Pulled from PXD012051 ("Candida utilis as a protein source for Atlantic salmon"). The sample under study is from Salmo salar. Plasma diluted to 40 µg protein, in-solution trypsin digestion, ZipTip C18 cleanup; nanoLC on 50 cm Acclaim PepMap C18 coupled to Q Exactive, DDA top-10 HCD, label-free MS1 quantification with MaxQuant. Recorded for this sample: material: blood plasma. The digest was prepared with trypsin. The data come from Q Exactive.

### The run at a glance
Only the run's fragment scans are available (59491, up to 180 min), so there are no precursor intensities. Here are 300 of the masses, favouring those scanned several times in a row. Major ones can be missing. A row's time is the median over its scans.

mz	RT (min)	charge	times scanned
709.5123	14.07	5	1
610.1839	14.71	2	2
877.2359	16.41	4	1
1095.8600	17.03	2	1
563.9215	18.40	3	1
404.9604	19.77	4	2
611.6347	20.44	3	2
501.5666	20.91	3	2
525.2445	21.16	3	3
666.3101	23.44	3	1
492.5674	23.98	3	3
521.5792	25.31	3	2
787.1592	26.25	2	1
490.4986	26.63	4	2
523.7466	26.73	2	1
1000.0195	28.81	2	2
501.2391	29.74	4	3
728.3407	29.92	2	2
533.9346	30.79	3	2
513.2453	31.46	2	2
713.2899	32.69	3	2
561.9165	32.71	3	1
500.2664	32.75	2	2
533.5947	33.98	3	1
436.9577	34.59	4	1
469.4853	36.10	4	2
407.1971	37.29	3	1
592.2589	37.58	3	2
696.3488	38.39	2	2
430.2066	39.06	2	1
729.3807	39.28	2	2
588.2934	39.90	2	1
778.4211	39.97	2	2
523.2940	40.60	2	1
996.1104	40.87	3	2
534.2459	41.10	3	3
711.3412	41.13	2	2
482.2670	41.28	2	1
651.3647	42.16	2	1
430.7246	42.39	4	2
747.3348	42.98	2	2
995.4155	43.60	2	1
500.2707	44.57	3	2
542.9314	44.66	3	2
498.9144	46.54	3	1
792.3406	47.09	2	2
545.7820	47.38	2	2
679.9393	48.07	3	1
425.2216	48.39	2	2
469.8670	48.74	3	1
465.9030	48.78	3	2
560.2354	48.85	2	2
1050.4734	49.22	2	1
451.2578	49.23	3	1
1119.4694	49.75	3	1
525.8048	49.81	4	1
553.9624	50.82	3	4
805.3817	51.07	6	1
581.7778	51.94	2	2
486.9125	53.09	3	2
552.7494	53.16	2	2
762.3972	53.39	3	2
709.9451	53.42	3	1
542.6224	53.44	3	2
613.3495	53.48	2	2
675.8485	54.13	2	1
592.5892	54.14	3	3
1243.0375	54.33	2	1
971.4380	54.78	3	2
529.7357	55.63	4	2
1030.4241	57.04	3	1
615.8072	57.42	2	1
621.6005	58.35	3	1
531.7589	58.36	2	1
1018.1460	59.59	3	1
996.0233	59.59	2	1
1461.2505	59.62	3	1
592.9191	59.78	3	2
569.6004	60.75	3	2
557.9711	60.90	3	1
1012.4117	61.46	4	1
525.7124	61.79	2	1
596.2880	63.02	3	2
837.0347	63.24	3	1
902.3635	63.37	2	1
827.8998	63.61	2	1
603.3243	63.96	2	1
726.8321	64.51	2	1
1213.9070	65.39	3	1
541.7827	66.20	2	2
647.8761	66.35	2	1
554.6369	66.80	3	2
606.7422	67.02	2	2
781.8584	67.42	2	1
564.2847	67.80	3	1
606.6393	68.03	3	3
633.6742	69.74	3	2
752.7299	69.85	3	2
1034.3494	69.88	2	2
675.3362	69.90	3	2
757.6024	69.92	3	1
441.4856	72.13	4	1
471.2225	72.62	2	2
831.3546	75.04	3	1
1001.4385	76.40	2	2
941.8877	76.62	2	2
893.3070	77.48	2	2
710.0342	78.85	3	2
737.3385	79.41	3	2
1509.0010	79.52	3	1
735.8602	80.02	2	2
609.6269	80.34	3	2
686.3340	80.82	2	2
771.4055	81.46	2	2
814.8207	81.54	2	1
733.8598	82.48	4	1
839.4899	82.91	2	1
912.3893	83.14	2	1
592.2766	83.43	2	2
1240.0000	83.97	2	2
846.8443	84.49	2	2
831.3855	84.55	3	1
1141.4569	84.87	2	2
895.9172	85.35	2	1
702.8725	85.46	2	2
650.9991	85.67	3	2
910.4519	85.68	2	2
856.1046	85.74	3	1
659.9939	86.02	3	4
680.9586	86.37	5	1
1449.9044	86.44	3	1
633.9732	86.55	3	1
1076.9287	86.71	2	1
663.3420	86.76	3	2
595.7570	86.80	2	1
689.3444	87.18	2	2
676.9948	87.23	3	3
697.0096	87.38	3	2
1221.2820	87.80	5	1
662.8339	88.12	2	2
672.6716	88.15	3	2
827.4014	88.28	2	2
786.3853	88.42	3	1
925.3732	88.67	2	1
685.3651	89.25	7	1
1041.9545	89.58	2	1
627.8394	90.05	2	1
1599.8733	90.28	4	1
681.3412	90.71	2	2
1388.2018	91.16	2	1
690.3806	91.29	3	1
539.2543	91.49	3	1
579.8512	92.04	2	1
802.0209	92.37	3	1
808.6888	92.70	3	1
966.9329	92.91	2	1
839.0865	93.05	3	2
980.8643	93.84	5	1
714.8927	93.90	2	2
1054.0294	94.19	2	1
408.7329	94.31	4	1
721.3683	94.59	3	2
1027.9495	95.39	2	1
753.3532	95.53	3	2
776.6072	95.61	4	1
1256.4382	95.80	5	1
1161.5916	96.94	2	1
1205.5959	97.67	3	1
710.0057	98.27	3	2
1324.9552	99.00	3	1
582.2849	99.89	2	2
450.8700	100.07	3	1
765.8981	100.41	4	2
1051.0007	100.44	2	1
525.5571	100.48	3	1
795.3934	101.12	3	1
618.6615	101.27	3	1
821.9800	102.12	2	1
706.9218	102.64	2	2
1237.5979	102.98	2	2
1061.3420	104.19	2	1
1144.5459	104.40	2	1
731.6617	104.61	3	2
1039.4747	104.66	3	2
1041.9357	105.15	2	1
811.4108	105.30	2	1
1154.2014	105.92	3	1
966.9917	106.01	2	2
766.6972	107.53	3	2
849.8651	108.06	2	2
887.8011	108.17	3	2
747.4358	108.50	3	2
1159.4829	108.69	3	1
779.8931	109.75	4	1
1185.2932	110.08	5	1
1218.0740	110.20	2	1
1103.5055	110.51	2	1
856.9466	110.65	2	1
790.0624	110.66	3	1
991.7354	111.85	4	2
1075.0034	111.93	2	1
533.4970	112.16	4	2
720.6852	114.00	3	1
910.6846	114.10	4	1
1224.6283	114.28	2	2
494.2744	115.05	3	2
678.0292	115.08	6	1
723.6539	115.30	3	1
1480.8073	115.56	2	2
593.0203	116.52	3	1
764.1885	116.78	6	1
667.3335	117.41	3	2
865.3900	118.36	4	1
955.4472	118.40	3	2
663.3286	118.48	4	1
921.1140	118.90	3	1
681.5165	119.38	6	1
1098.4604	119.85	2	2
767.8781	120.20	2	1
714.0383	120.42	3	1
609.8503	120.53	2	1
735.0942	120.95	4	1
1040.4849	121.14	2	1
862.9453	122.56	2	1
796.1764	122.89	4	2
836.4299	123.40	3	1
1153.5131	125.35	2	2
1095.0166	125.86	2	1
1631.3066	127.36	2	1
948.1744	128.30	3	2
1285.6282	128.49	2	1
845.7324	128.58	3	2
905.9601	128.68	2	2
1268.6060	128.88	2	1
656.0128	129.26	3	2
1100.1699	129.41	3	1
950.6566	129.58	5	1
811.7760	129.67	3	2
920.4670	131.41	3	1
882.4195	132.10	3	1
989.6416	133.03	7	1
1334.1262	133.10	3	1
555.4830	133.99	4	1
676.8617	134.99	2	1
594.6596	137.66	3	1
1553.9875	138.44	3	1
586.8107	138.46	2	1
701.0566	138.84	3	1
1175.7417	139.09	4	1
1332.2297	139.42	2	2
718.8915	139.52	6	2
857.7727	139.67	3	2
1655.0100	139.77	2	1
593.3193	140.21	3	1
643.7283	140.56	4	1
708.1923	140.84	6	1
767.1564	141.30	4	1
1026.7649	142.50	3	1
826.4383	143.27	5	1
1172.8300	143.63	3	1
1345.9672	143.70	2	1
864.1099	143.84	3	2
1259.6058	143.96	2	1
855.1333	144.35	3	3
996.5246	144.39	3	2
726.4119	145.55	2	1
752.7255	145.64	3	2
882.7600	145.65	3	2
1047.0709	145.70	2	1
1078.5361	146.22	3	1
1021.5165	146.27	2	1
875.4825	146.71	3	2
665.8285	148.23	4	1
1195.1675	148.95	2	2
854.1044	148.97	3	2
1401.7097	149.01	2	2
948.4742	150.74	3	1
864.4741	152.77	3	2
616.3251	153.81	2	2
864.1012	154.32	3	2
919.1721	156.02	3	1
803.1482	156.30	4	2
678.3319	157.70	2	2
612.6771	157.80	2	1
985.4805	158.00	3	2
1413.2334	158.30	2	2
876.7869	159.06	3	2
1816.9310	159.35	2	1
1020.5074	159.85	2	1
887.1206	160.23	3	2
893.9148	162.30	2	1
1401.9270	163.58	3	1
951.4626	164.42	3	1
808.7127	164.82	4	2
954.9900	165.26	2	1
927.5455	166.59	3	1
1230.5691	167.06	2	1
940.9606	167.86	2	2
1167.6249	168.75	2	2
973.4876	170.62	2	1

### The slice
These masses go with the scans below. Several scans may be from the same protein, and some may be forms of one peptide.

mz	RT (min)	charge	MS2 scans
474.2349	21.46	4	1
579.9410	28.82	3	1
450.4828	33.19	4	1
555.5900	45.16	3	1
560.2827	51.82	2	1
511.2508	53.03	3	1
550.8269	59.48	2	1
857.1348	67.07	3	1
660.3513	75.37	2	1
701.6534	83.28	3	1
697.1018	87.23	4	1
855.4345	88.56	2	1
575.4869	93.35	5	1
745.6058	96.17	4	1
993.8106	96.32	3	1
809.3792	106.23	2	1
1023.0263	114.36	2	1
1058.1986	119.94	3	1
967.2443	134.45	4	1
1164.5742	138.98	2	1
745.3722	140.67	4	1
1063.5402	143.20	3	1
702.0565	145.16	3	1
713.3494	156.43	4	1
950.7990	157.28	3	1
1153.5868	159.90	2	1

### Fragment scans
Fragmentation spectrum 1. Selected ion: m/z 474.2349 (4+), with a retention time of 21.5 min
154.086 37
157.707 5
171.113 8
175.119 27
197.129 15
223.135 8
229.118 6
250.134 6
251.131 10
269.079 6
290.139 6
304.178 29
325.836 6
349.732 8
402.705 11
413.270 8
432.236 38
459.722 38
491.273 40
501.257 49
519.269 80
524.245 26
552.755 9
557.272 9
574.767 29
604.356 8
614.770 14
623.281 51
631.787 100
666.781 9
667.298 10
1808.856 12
Putative IDs:
* RFQSINTENTEENRR	0.99
Protein: Fructose-bisphosphate aldolase A (B5DGM7)
Peak identities:
175.119 → y1+
223.135 → y3++
402.705 → y6++
459.722 → y7++
524.245 → y8++
574.767 → y9++
631.787 → y10++
304.178 → b2+
432.236 → b3+
519.269 → b4+
557.272 → y4-NH3+
623.281 → y10-NH3++
501.257 → b4-H2O+
251.131 → b4-H2O++
491.273 → a4+

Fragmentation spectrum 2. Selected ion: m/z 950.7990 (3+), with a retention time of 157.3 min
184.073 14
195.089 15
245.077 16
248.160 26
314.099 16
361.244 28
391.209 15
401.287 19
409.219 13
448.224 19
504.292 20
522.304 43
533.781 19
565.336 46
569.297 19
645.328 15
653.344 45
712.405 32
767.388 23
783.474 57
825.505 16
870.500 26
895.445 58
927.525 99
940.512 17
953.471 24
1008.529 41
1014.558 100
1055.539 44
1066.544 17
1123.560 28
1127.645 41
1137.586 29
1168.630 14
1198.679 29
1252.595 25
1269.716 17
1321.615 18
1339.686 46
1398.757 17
Putative IDs:
* HGITIMNQIDEC(cam)VGNLDDLFGFLTK	0.99
Protein: Alpha-globin (Q91990)
Peak identities:
248.160 → y2+
361.244 → y3+
565.336 → y5+
712.405 → y6+
940.512 → y8+
1055.539 → y9+
1168.630 → y10+
1339.686 → y12+
195.089 → b2+
409.219 → b4+
522.304 → b5+
653.344 → b6+
767.388 → b7+
895.445 → b8+
448.224 → b8++
1008.529 → b9+
1123.560 → b10+
1252.595 → b11+
391.209 → b4-H2O+
504.292 → b5-H2O+
245.077 → internal DE

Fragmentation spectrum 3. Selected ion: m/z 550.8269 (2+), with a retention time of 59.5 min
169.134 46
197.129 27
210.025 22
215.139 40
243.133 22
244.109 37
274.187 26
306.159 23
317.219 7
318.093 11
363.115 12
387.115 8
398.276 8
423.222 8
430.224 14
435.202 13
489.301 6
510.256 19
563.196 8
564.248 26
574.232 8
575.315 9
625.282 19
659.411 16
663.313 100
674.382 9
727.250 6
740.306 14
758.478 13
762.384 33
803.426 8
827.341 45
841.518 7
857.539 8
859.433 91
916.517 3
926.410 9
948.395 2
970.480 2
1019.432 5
Putative IDs:
* GWVVGIKVDK	0.90
Protein: Fructose-bisphosphate aldolase A (B5DGM7)
Peak identities:
489.301 → y4+
659.411 → y6+
758.478 → y7+
857.539 → y8+
244.109 → b2+
Likely interfering peptide: IEPVVEEMR/2 at m/z 551.28, with b2+ 243.133, y2+ 306.159, y3+ 435.202, y4+ 564.248, y5+ 663.313, y6+ 762.384, y7+ 859.433

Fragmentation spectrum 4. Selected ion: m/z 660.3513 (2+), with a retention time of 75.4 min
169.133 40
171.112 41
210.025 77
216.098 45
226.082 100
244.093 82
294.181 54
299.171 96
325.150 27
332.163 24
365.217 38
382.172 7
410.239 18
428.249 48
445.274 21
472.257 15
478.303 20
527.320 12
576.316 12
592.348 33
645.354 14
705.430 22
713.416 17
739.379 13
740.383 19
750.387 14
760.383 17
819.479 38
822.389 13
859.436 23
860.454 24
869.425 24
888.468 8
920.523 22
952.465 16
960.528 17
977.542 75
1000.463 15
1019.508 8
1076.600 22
Putative IDs:
* ENVGTNLNLAFK	0.99
Protein: C3/C5 convertase (LOC106602980, A0A1S3RH23)
Peak identities:
294.181 → y2+
365.217 → y3+
478.303 → y4+
592.348 → y5+
705.430 → y6+
819.479 → y7+
410.239 → y7++
920.523 → y8+
977.542 → y9+
1076.600 → y10+
244.093 → b2+
960.528 → y9-NH3+
226.082 → b2-H2O+
325.150 → b3-H2O+
382.172 → b4-H2O+
216.098 → a2+
299.171 → internal NLA

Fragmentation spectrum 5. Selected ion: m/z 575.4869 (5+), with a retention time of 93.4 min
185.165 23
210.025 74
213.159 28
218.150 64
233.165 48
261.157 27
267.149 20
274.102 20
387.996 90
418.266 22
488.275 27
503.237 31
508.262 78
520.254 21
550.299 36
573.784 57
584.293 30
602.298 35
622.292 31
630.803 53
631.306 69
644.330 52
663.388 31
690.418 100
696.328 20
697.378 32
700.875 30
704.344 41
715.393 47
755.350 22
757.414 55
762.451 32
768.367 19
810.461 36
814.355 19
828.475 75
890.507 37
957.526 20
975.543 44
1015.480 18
Putative IDs:
* EVHHVLIFFTDGAFNMGGRPDDTVAK	0.99
Protein: C3/C5 convertase (LOC106602980, A0A1S3RH23)
Peak identities:
218.150 → y2+
418.266 → y4+
267.149 → y5++
508.262 → y10++
573.784 → y11++
630.803 → y12++
704.344 → y13++
768.367 → y15++
503.237 → b4+
715.393 → b6+
828.475 → b7+
975.543 → b8+
488.275 → b8++
622.292 → y12-NH3++
584.293 → b5-H2O+
697.378 → b6-H2O+
810.461 → b7-H2O+
957.526 → b8-H2O+
185.165 → internal VL-CO
213.159 → internal VL
274.102 → internal TDG
631.306 → y12++ isotope

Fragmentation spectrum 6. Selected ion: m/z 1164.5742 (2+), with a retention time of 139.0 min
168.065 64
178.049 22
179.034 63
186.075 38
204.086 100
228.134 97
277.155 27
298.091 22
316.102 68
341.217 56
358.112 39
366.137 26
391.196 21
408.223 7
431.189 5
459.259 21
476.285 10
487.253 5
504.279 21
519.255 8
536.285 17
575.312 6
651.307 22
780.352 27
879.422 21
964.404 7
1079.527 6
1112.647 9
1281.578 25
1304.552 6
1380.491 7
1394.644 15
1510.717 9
Putative IDs:
* LNIYIAMDISDSIVEDQFNK	0.99
Protein: C3/C5 convertase (LOC106602980, A0A1S3RH23)
Peak identities:
408.223 → y3+
536.285 → y4+
651.307 → y5+
780.352 → y6+
879.422 → y7+
1079.527 → y9+
1281.578 → y11+
228.134 → b2+
341.217 → b3+
504.279 → b4+
391.196 → y3-NH3+
519.255 → y4-NH3+
487.253 → b4-NH3+
476.285 → a4+

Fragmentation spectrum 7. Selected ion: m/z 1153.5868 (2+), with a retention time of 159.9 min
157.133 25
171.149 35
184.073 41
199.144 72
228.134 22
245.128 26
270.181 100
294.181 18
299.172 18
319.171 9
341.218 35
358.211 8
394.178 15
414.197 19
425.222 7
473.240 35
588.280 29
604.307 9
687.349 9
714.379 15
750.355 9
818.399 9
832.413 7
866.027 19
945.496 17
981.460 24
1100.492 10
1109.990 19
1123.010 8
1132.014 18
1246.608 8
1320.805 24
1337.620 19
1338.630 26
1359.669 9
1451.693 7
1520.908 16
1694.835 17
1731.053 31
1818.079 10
Putative IDs:
* VVAINDPFIDLQYMVYMFK	0.99
Protein: a variant or close relative of Glyceraldehyde-3-phosphate dehydrogenase (gapdh, Q2A665)
Peak identities:
294.181 → y2+
425.222 → y3+
588.280 → y4+
687.349 → y5+
818.399 → y6+
981.460 → y7+
1337.620 → y10+
1694.835 → y13+
199.144 → b2+
270.181 → b3+
171.149 → a2+
299.172 → internal AIN
358.211 → internal PFI
394.178 → internal YMV
414.197 → internal AIND
473.240 → internal DPFI
714.379 → internal PFIDLQ
1338.630 → y10+ isotope

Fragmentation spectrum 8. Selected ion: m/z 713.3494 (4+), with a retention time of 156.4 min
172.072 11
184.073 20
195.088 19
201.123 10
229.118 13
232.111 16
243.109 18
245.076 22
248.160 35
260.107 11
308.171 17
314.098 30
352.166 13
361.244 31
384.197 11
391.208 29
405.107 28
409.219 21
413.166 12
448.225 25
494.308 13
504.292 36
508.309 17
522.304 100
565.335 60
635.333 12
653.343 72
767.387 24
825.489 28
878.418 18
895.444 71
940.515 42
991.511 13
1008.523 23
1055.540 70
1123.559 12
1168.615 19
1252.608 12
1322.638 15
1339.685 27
Same neutral mass as scan 2, in a different charge state. Recurring here: scan 2's b11+, y2+, y3+, y5+, y8+, y9+, y10+ and y12+.
Putative IDs:
* HGITIMNQIDEC(cam)VGNLDDLFGFLTK	0.99
Protein: Alpha-globin (Q91990)
Peak identities:
248.160 → y2+
361.244 → y3+
508.309 → y4+
565.335 → y5+
825.489 → y7+
940.515 → y8+
1055.540 → y9+
1168.615 → y10+
1339.685 → y12+
195.088 → b2+
308.171 → b3+
409.219 → b4+
522.304 → b5+
653.343 → b6+
767.387 → b7+
384.197 → b7++
895.444 → b8+
448.225 → b8++
1008.523 → b9+
1123.559 → b10+
1252.608 → b11+
391.208 → b4-H2O+
504.292 → b5-H2O+
635.333 → b6-H2O+
878.418 → b8-NH3+
991.511 → b9-NH3+
494.308 → a5+
172.072 → internal GN
201.123 → internal ID-CO
229.118 → internal ID
232.111 → internal C(cam)V-CO
243.109 → internal NQ
245.076 → internal DE
260.107 → internal C(cam)V
352.166 → internal FGF
405.107 → internal DEC(cam)

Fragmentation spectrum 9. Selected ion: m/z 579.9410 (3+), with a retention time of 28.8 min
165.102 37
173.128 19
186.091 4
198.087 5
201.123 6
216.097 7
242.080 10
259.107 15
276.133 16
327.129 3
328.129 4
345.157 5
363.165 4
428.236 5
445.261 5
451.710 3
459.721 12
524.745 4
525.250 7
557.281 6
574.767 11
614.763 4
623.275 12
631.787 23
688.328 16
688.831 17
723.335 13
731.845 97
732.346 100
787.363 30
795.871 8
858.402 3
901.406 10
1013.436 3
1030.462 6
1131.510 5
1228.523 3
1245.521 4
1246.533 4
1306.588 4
Against scan 1, the neutral mass is about 156.11 Da lighter. Shared peaks include that scan's y7++, y9++ and y10++. Moved by the same mass: that scan's b3+ to 276.133 (b2+ here), b4+ to 363.165 (b3+ here).
Putative IDs:
* FQSINTENTEENRR	0.99
Protein: Fructose-bisphosphate aldolase A (B5DGM7)
Peak identities:
445.261 → y3+
459.721 → y7++
574.767 → y9++
631.787 → y10++
688.328 → y11++
731.845 → y12++
795.871 → y13++
276.133 → b2+
363.165 → b3+
428.236 → y3-NH3+
557.281 → y4-NH3+
787.363 → y6-NH3+
901.406 → y7-NH3+
623.275 → y10-NH3++
723.335 → y12-NH3++
259.107 → b2-NH3+
345.157 → b3-H2O+
173.128 → internal SI-CO
198.087 → internal QS-H2O
201.123 → internal SI
216.097 → internal QS
688.831 → y11++ isotope
732.346 → y12++ isotope

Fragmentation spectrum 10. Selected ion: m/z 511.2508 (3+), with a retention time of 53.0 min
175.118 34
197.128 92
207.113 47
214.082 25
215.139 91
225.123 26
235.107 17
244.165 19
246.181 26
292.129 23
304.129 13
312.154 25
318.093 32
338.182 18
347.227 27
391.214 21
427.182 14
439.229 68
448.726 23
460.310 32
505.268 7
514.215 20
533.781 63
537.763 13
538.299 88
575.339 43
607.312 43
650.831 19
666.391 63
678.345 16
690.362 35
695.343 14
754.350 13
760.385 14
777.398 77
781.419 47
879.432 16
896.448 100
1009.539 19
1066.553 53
Putative IDs:
* SGSSFGIDDKVTYR	0.95
Protein: C3/C5 convertase (LOC106602980, A0A1S3RH23)
Peak identities:
175.118 → y1+
338.182 → y2+
439.229 → y3+
538.299 → y4+
666.391 → y5+
781.419 → y6+
391.214 → y6++
896.448 → y7+
448.726 → y7++
1009.539 → y8+
505.268 → y8++
1066.553 → y9+
533.781 → y9++
607.312 → y10++
650.831 → y11++
879.432 → y7-NH3+
214.082 → b3-H2O+
207.113 → internal SF-CO
235.107 → internal SF
292.129 → internal SFG

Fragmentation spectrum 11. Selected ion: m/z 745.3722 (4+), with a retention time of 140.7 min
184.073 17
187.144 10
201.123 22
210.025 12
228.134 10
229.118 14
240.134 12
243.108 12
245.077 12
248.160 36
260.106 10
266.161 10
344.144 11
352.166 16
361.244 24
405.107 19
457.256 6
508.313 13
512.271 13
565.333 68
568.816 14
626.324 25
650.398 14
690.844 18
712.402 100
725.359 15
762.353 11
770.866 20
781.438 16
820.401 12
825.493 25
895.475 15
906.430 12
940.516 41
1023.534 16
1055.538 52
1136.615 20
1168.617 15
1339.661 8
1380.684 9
Against scan 2, this peptide measures about 128.08 Da heavier. The peaks in common include that scan's y2+, y3+, y5+, y6+, y8+, y9+ and y10+. Moved by the same mass, divided by the ion's charge: that scan's b5+ to 650.398 (b6+ here), b6+ to 781.438 (b7+ here), b7+ to 895.475 (b8+ here), b8+ to 1023.534 (b9+ here), b8++ to 512.271 (b9++ here).
Putative IDs:
* KHGITIMNQIDEC(cam)VGNLDDLFGFLTK	0.99
Protein: Alpha-globin (Q91990)
Peak identities:
248.160 → y2+
361.244 → y3+
508.313 → y4+
565.333 → y5+
712.402 → y6+
825.493 → y7+
940.516 → y8+
1055.538 → y9+
1168.617 → y10+
266.161 → b2+
650.398 → b6+
781.438 → b7+
895.475 → b8+
1023.534 → b9+
512.271 → b9++
1136.615 → b10+
568.816 → b10++
626.324 → b11++
1380.684 → b12+
690.844 → b12++
770.866 → b13++
820.401 → b14++
762.353 → b13-NH3++
201.123 → internal ID-CO
228.134 → internal NL
229.118 → internal ID
243.108 → internal NQ
245.077 → internal DE
260.106 → internal C(cam)V
344.144 → internal LDD
352.166 → internal FGF
405.107 → internal DEC(cam)

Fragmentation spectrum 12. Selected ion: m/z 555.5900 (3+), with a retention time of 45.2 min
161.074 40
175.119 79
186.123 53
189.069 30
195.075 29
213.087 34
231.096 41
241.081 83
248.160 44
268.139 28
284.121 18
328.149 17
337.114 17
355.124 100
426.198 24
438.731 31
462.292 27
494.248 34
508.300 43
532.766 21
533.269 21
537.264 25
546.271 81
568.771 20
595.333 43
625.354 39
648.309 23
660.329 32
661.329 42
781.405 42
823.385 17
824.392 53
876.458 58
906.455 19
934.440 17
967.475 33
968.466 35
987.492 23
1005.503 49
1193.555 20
Putative IDs:
* EENVGMEGGHYTLTK	0.99
Protein: C3/C5 convertase (LOC106602980, A0A1S3RH23)
Peak identities:
248.160 → y2+
462.292 → y4+
625.354 → y5+
876.458 → y8+
438.731 → y8++
1005.503 → y9+
568.771 → y10++
1193.555 → y11+
987.492 → y9-H2O+
494.248 → y9-H2O++
241.081 → b2-H2O+
355.124 → b3-H2O+
231.096 → a2+

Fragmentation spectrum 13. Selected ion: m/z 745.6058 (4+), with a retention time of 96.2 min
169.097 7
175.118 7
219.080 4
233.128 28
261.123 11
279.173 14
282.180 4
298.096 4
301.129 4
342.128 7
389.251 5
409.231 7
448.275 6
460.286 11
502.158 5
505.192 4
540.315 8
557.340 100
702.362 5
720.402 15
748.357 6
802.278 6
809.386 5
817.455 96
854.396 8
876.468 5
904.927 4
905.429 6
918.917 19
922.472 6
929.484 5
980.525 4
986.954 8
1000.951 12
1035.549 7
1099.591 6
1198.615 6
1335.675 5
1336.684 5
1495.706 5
Putative IDs:
* KLEYGSMLIYHC(cam)PDEYYPYPALTR	0.99
Protein: C3/C5 convertase (LOC106602980, A0A1S3RH23)
Peak identities:
175.118 → y1+
389.251 → y3+
460.286 → y4+
557.340 → y5+
279.173 → y5++
720.402 → y6+
817.455 → y7+
409.231 → y7++
980.525 → y8+
809.386 → b7+
922.472 → b8+
1035.549 → b9+
1198.615 → b10+
1335.675 → b11+
1495.706 → b12+
748.357 → b12++
854.396 → b14++
918.917 → b15++
540.315 → y5-NH3+
169.097 → internal PA
219.080 → internal SM
233.128 → internal YP-CO
261.123 → internal YP
282.180 → internal PAL
298.096 → internal HC(cam)
301.129 → internal YH
342.128 → internal PDE
502.158 → internal C(cam)PDE
505.192 → internal PDEY
1336.684 → b11+ isotope

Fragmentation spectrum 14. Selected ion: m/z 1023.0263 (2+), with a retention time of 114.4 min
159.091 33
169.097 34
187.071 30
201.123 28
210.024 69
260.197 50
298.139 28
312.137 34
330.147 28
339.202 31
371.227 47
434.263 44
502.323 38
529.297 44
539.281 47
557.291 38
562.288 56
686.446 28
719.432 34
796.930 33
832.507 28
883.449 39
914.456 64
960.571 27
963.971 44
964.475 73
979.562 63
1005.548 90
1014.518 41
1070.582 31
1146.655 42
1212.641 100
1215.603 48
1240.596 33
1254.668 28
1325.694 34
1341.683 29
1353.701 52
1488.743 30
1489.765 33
Putative IDs:
* EGIKEFYDYDVALIELK	0.90
Protein: C3/C5 convertase (LOC106602980, A0A1S3RH23)
Peak identities:
260.197 → y2+
502.323 → y4+
686.446 → y6+
1341.683 → y11+
1488.743 → y12+
187.071 → b2+
557.291 → b5+
371.227 → y3-H2O+
539.281 → b5-H2O+
529.297 → a5+
1014.518 → parent-NH3++

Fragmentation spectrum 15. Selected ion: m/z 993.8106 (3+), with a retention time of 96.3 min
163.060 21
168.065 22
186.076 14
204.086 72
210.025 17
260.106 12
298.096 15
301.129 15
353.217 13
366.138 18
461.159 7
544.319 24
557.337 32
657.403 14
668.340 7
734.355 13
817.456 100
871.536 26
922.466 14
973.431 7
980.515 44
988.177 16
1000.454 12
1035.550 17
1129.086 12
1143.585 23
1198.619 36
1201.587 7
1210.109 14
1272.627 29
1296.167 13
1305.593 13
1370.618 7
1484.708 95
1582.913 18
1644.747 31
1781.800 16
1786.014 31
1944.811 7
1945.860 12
The same neutral mass as scan 13, in a different charge state and at about the same time. Shared peaks include that scan's b8+, b9+, b10+, y5+, y7+ and y8+.
Putative IDs:
* KLEYGSMLIYHC(cam)PDEYYPYPALTR	0.90
Protein: C3/C5 convertase (LOC106602980, A0A1S3RH23)
Peak identities:
557.337 → y5+
817.456 → y7+
980.515 → y8+
1143.585 → y9+
1272.627 → y10+
1484.708 → y12+
1644.747 → y13+
1781.800 → y14+
922.466 → b8+
1035.550 → b9+
1198.619 → b10+
668.340 → b11++
1000.454 → b16++
1370.618 → y11-NH3+
734.355 → y12-NH3++
353.217 → b3-H2O+
298.096 → internal HC(cam)
301.129 → internal YH
461.159 → internal YHC(cam)

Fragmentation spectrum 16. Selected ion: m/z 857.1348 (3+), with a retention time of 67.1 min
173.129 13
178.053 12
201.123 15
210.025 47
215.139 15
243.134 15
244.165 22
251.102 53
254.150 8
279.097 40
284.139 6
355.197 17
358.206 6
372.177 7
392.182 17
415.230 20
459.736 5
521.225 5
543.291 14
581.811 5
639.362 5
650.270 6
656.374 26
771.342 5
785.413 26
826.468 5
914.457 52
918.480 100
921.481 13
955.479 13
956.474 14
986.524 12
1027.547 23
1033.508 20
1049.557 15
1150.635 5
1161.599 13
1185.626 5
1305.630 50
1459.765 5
Putative IDs:
* VTATVGAKPWVANLKDPQYVAGQR	0.90
Protein: Beta-Ala-His dipeptidase (CNDP1, B5X118)
Peak identities:
918.480 → y8+
459.736 → y8++
1033.508 → y9+
1161.599 → y10+
1459.765 → y13+
921.481 → y16++
1049.557 → y19++
201.123 → b2+
826.468 → b16++
254.150 → b3-H2O+
355.197 → b4-H2O+
639.362 → b13-H2O++
173.129 → a2+
244.165 → a3+

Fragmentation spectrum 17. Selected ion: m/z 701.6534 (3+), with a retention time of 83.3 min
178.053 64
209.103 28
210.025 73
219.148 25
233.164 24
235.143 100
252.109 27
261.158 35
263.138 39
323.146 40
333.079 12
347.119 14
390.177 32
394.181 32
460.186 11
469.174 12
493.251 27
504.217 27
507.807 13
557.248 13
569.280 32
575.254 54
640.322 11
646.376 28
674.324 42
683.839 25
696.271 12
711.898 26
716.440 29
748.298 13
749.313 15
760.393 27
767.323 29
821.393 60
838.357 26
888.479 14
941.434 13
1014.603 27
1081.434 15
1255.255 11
Putative IDs:
* YVSSGDSAAAGDSLFVANHAY isolated at M+1	0.99
Protein: a variant or close relative of Fructose-bisphosphate aldolase A (B5DGM7)
Peak identities:
390.177 → y3+
504.217 → y4+
575.254 → y5+
674.324 → y6+
821.393 → y7+
263.138 → b2+
767.323 → b8+
838.357 → b9+
1081.434 → b12+
749.313 → b8-H2O+
235.143 → a2+
323.146 → internal ANH
347.119 → internal SSGD
394.181 → internal ANHA

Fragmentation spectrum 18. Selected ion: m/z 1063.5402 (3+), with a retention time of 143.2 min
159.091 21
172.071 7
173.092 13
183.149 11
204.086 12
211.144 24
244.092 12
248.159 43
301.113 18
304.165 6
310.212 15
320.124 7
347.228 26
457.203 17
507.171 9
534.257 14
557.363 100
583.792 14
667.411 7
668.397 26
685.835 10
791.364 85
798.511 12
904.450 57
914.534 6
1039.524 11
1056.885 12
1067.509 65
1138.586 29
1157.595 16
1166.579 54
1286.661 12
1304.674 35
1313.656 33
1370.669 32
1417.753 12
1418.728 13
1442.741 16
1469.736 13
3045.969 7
Putative IDs:
* RDQYLDIYVFGVGNEIFDEDIQPLVTK isolated at M+2	0.98
Protein: C3/C5 convertase (LOC106602980, A0A1S3RH23)
Peak identities:
248.159 → y2+
347.228 → y3+
557.363 → y5+
798.511 → y7+
1157.595 → y10+
1304.674 → y11+
1417.753 → y12+
791.364 → b6+
904.450 → b7+
1067.509 → b8+
534.257 → b8++
1166.579 → b9+
583.792 → b9++
1313.656 → b10+
1370.669 → b11+
685.835 → b11++
1469.736 → b12+
667.411 → y6-H2O+
668.397 → y6-NH3+
1286.661 → y11-H2O+
1138.586 → a9+
172.071 → internal GN
183.149 → internal PL-CO
211.144 → internal PL
244.092 → internal DQ
301.113 → internal GNE
304.165 → internal VFG
310.212 → internal PLV
507.171 → internal FDED

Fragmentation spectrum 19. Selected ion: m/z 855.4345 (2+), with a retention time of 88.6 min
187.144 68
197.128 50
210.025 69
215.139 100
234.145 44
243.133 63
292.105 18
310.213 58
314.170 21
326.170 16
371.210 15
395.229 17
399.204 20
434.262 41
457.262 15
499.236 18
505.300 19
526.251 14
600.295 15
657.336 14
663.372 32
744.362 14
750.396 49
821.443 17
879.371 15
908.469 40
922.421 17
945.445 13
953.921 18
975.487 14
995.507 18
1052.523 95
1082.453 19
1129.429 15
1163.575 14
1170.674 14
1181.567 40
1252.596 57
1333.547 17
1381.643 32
Putative IDs: no peptide assigned

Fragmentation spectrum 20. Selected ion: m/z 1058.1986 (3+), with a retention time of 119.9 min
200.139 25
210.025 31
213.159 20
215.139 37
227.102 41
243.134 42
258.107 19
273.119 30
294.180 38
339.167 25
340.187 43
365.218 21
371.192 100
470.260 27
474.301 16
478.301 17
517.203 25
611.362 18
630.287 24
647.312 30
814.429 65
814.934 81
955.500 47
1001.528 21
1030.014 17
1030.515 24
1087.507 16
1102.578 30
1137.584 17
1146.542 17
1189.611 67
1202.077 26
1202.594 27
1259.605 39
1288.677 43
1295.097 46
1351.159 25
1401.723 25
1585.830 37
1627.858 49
Putative IDs:
* LEQVLADLDDFSYGERENVGTNLNLAFK isolated at M+2	0.60
* LEQVLADLDDFSYGEREN(deam)VGTNLNLAFK isolated at M+1	0.10
* LEQVLADLDDFSYGERENVGTNLN(deam)LAFK isolated at M+1	0.10
* LEQVLADLDDFSYGERENVGTN(deam)LNLAFK isolated at M+1	0.10
Protein: C3/C5 convertase (LOC106602980, A0A1S3RH23)
Peak identities, taking the likeliest candidate:
294.180 → y2+
365.218 → y3+
478.301 → y4+
1030.014 → y18++
1351.159 → y24++
243.134 → b2+
371.192 → b3+
470.260 → b4+
1259.605 → b11+
215.139 → a2+
273.119 → internal GTN
1030.515 → y18++ isotope

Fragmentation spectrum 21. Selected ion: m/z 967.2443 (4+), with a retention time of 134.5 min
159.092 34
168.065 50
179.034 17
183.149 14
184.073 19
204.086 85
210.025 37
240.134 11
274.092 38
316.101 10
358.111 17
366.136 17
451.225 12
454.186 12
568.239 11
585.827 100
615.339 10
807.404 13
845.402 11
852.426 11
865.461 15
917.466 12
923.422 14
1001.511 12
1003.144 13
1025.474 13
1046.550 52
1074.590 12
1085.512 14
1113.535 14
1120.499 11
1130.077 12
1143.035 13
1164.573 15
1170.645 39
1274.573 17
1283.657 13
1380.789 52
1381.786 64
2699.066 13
Putative IDs:
* IQEMGGTVEFADVGTHQLPSGETVPLPPVILAEFER isolated at M+2	0.55
Protein: Beta-Ala-His dipeptidase (CNDP1, B5X118), if the peptide is right
Peak identities:
451.225 → y3+
1170.645 → y10+
585.827 → y10++
1380.789 → y12+
1381.786 → y12+ isotope

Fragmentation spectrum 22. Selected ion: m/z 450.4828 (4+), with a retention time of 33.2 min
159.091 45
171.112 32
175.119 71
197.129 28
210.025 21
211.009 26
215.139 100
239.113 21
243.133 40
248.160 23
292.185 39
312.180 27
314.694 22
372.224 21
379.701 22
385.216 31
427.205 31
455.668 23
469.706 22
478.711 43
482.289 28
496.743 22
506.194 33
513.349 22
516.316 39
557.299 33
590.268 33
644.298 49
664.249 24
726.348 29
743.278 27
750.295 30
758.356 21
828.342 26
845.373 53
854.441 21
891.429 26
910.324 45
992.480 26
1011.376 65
Putative IDs:
* LKEWVAVQSNSGDHTK	0.90
Protein: Beta-Ala-His dipeptidase (CNDP1, B5X118)
Peak identities:
248.160 → y2+
385.216 → y3+
644.298 → y6+
758.356 → y7+
845.373 → y8+
557.299 → b4+
828.342 → y8-NH3+
478.711 → y9-NH3++
159.091 → W immonium

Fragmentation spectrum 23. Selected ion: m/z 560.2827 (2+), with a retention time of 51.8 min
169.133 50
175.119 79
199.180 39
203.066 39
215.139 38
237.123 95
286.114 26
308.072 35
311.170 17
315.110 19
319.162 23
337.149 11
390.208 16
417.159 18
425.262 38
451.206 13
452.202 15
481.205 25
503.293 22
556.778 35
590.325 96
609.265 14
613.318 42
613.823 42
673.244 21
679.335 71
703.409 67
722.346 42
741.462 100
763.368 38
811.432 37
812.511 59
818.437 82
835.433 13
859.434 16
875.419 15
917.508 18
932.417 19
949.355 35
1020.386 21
Putative IDs:
* SDVDISINTR	0.99
Protein: C3/C5 convertase (LOC106602980, A0A1S3RH23)
Peak identities:
175.119 → y1+
390.208 → y3+
503.293 → y4+
590.325 → y5+
703.409 → y6+
818.437 → y7+
917.508 → y8+
203.066 → b2+
417.159 → b4+

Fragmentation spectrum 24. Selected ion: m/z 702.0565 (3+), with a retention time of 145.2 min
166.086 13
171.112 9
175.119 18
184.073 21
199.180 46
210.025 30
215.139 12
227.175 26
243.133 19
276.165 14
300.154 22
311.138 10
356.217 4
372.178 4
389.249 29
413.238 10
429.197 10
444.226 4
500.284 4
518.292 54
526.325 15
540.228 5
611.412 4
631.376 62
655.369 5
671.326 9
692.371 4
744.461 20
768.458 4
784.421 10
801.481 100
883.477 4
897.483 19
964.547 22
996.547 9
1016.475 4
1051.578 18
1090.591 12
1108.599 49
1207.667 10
Putative IDs:
* LIIEGLEEVGSYGLLELTR	0.99
Protein: Beta-Ala-His dipeptidase (CNDP1, B5X118)
Peak identities:
175.119 → y1+
276.165 → y2+
389.249 → y3+
518.292 → y4+
631.376 → y5+
744.461 → y6+
801.481 → y7+
964.547 → y8+
1051.578 → y9+
1108.599 → y10+
1207.667 → y11+
227.175 → b2+
526.325 → b5+
897.483 → b8+
500.284 → y4-H2O+
1090.591 → y10-H2O+
199.180 → a2+
171.112 → internal GL
215.139 → internal LT
243.133 → internal IE
300.154 → internal IEG
356.217 → internal IIE
372.178 → internal LEE
413.238 → internal IIEG
429.197 → internal EGLE

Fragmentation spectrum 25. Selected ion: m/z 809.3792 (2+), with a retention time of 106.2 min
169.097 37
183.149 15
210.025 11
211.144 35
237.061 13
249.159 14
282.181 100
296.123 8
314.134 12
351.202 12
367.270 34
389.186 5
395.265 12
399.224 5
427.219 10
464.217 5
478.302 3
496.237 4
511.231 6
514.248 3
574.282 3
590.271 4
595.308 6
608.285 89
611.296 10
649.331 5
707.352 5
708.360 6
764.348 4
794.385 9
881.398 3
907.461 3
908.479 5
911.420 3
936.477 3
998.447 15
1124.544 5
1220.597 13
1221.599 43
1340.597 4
Putative IDs:
* LYDNISFDLEEMK isolated at M+1	0.85
Protein: Beta-Ala-His dipeptidase (CNDP1, B5X118)
Peak identities:
649.331 → y5+
764.348 → y6+
911.420 → y7+
998.447 → y8+
1340.597 → y11+
389.186 → y3-H2O+
249.159 → a2+

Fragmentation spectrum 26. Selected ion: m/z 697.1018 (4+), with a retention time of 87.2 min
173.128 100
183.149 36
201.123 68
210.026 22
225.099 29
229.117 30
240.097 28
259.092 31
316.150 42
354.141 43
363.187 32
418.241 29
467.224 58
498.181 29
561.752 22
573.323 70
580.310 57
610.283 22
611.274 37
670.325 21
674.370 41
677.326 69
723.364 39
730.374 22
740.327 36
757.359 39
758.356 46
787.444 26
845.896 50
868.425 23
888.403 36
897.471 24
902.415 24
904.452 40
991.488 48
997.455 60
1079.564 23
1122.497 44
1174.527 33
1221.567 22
Putative IDs:
* QQEELLLKNPIEEVSFMSHDKDR	0.90
Protein: C3/C5 convertase (LOC106602980, A0A1S3RH23)
Peak identities:
418.241 → y3+
670.325 → y5+
757.359 → y6+
888.403 → y7+
1122.497 → y9+
561.752 → y9++
1221.567 → y10+
740.327 → y12++
902.415 → y15++
240.097 → b2-NH3+
498.181 → b4-NH3+
610.283 → b5-H2O+
723.364 → b6-H2O+
316.150 → internal EVS

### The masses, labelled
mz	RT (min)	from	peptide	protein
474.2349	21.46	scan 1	RFQSINTENTEENRR	Fructose-bisphosphate aldolase A (B5DGM7)
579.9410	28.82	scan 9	FQSINTENTEENRR	Fructose-bisphosphate aldolase A (B5DGM7)
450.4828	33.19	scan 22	LKEWVAVQSNSGDHTK	CNDP1
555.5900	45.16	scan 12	EENVGMEGGHYTLTK	C3/C5 convertase (A0A1S3RH23)
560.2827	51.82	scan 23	SDVDISINTR	C3/C5 convertase (A0A1S3RH23)
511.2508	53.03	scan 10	SGSSFGIDDKVTYR	C3/C5 convertase (A0A1S3RH23)
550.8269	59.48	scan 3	GWVVGIKVDK	Fructose-bisphosphate aldolase A (B5DGM7)
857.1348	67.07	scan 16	VTATVGAKPWVANLKDPQYVAGQR	CNDP1
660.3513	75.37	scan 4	ENVGTNLNLAFK	C3/C5 convertase (A0A1S3RH23)
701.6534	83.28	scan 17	YVSSGDSAAAGDSLFVANHAY isolated at M+1	a variant or close relative of Fructose-bisphosphate aldolase A (B5DGM7)
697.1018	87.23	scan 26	QQEELLLKNPIEEVSFMSHDKDR	C3/C5 convertase (A0A1S3RH23)
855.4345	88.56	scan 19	unknown	-
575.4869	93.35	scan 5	EVHHVLIFFTDGAFNMGGRPDDTVAK	C3/C5 convertase (A0A1S3RH23)
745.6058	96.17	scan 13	KLEYGSMLIYHC(cam)PDEYYPYPALTR	C3/C5 convertase (A0A1S3RH23)
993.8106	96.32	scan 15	KLEYGSMLIYHC(cam)PDEYYPYPALTR	C3/C5 convertase (A0A1S3RH23)
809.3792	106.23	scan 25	LYDNISFDLEEMK isolated at M+1	CNDP1
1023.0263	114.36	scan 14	EGIKEFYDYDVALIELK	C3/C5 convertase (A0A1S3RH23)
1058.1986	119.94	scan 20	LEQVLADLDDFSYGERENVGTNLNLAFK isolated at M+2 (uncertain)	C3/C5 convertase (A0A1S3RH23)
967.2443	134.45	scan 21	IQEMGGTVEFADVGTHQLPSGETVPLPPVILAEFER isolated at M+2 (uncertain)	CNDP1, if the peptide is right
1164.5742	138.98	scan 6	LNIYIAMDISDSIVEDQFNK	C3/C5 convertase (A0A1S3RH23)
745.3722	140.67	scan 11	KHGITIMNQIDEC(cam)VGNLDDLFGFLTK	Alpha-globin (Q91990)
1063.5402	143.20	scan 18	RDQYLDIYVFGVGNEIFDEDIQPLVTK isolated at M+2	C3/C5 convertase (A0A1S3RH23)
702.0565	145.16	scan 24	LIIEGLEEVGSYGLLELTR	CNDP1
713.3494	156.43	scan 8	HGITIMNQIDEC(cam)VGNLDDLFGFLTK	Alpha-globin (Q91990)
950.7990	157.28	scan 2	HGITIMNQIDEC(cam)VGNLDDLFGFLTK	Alpha-globin (Q91990)
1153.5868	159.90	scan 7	VVAINDPFIDLQYMVYMFK	a variant or close relative of gapdh

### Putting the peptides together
- Scans 1, 3, 9 and 17: 4 peptides of Fructose-bisphosphate aldolase A (B5DGM7) or of its close relatives.
- Scans 2, 8 and 11: 2 peptides of Alpha-globin (Q91990). These scans cover residues 59-84 of its 119 residues.
- Scans 4, 5, 6, 10, 12, 13, 14, 15, 18, 20, 23 and 26: 11 peptides of C3/C5 convertase (LOC106602980, A0A1S3RH23). These scans cover residues 32-70, 172-185, 261-280, 327-354, 373-398, 411-437, 561-587 and 612-634 of its 772 residues.
- Scans 16, 22, 24 and 25: 4 peptides of Beta-Ala-His dipeptidase (CNDP1, B5X118). These scans cover residues 20-35, 158-176, 273-285 and 373-396 of its 471 residues. Scan 21 may belong here too.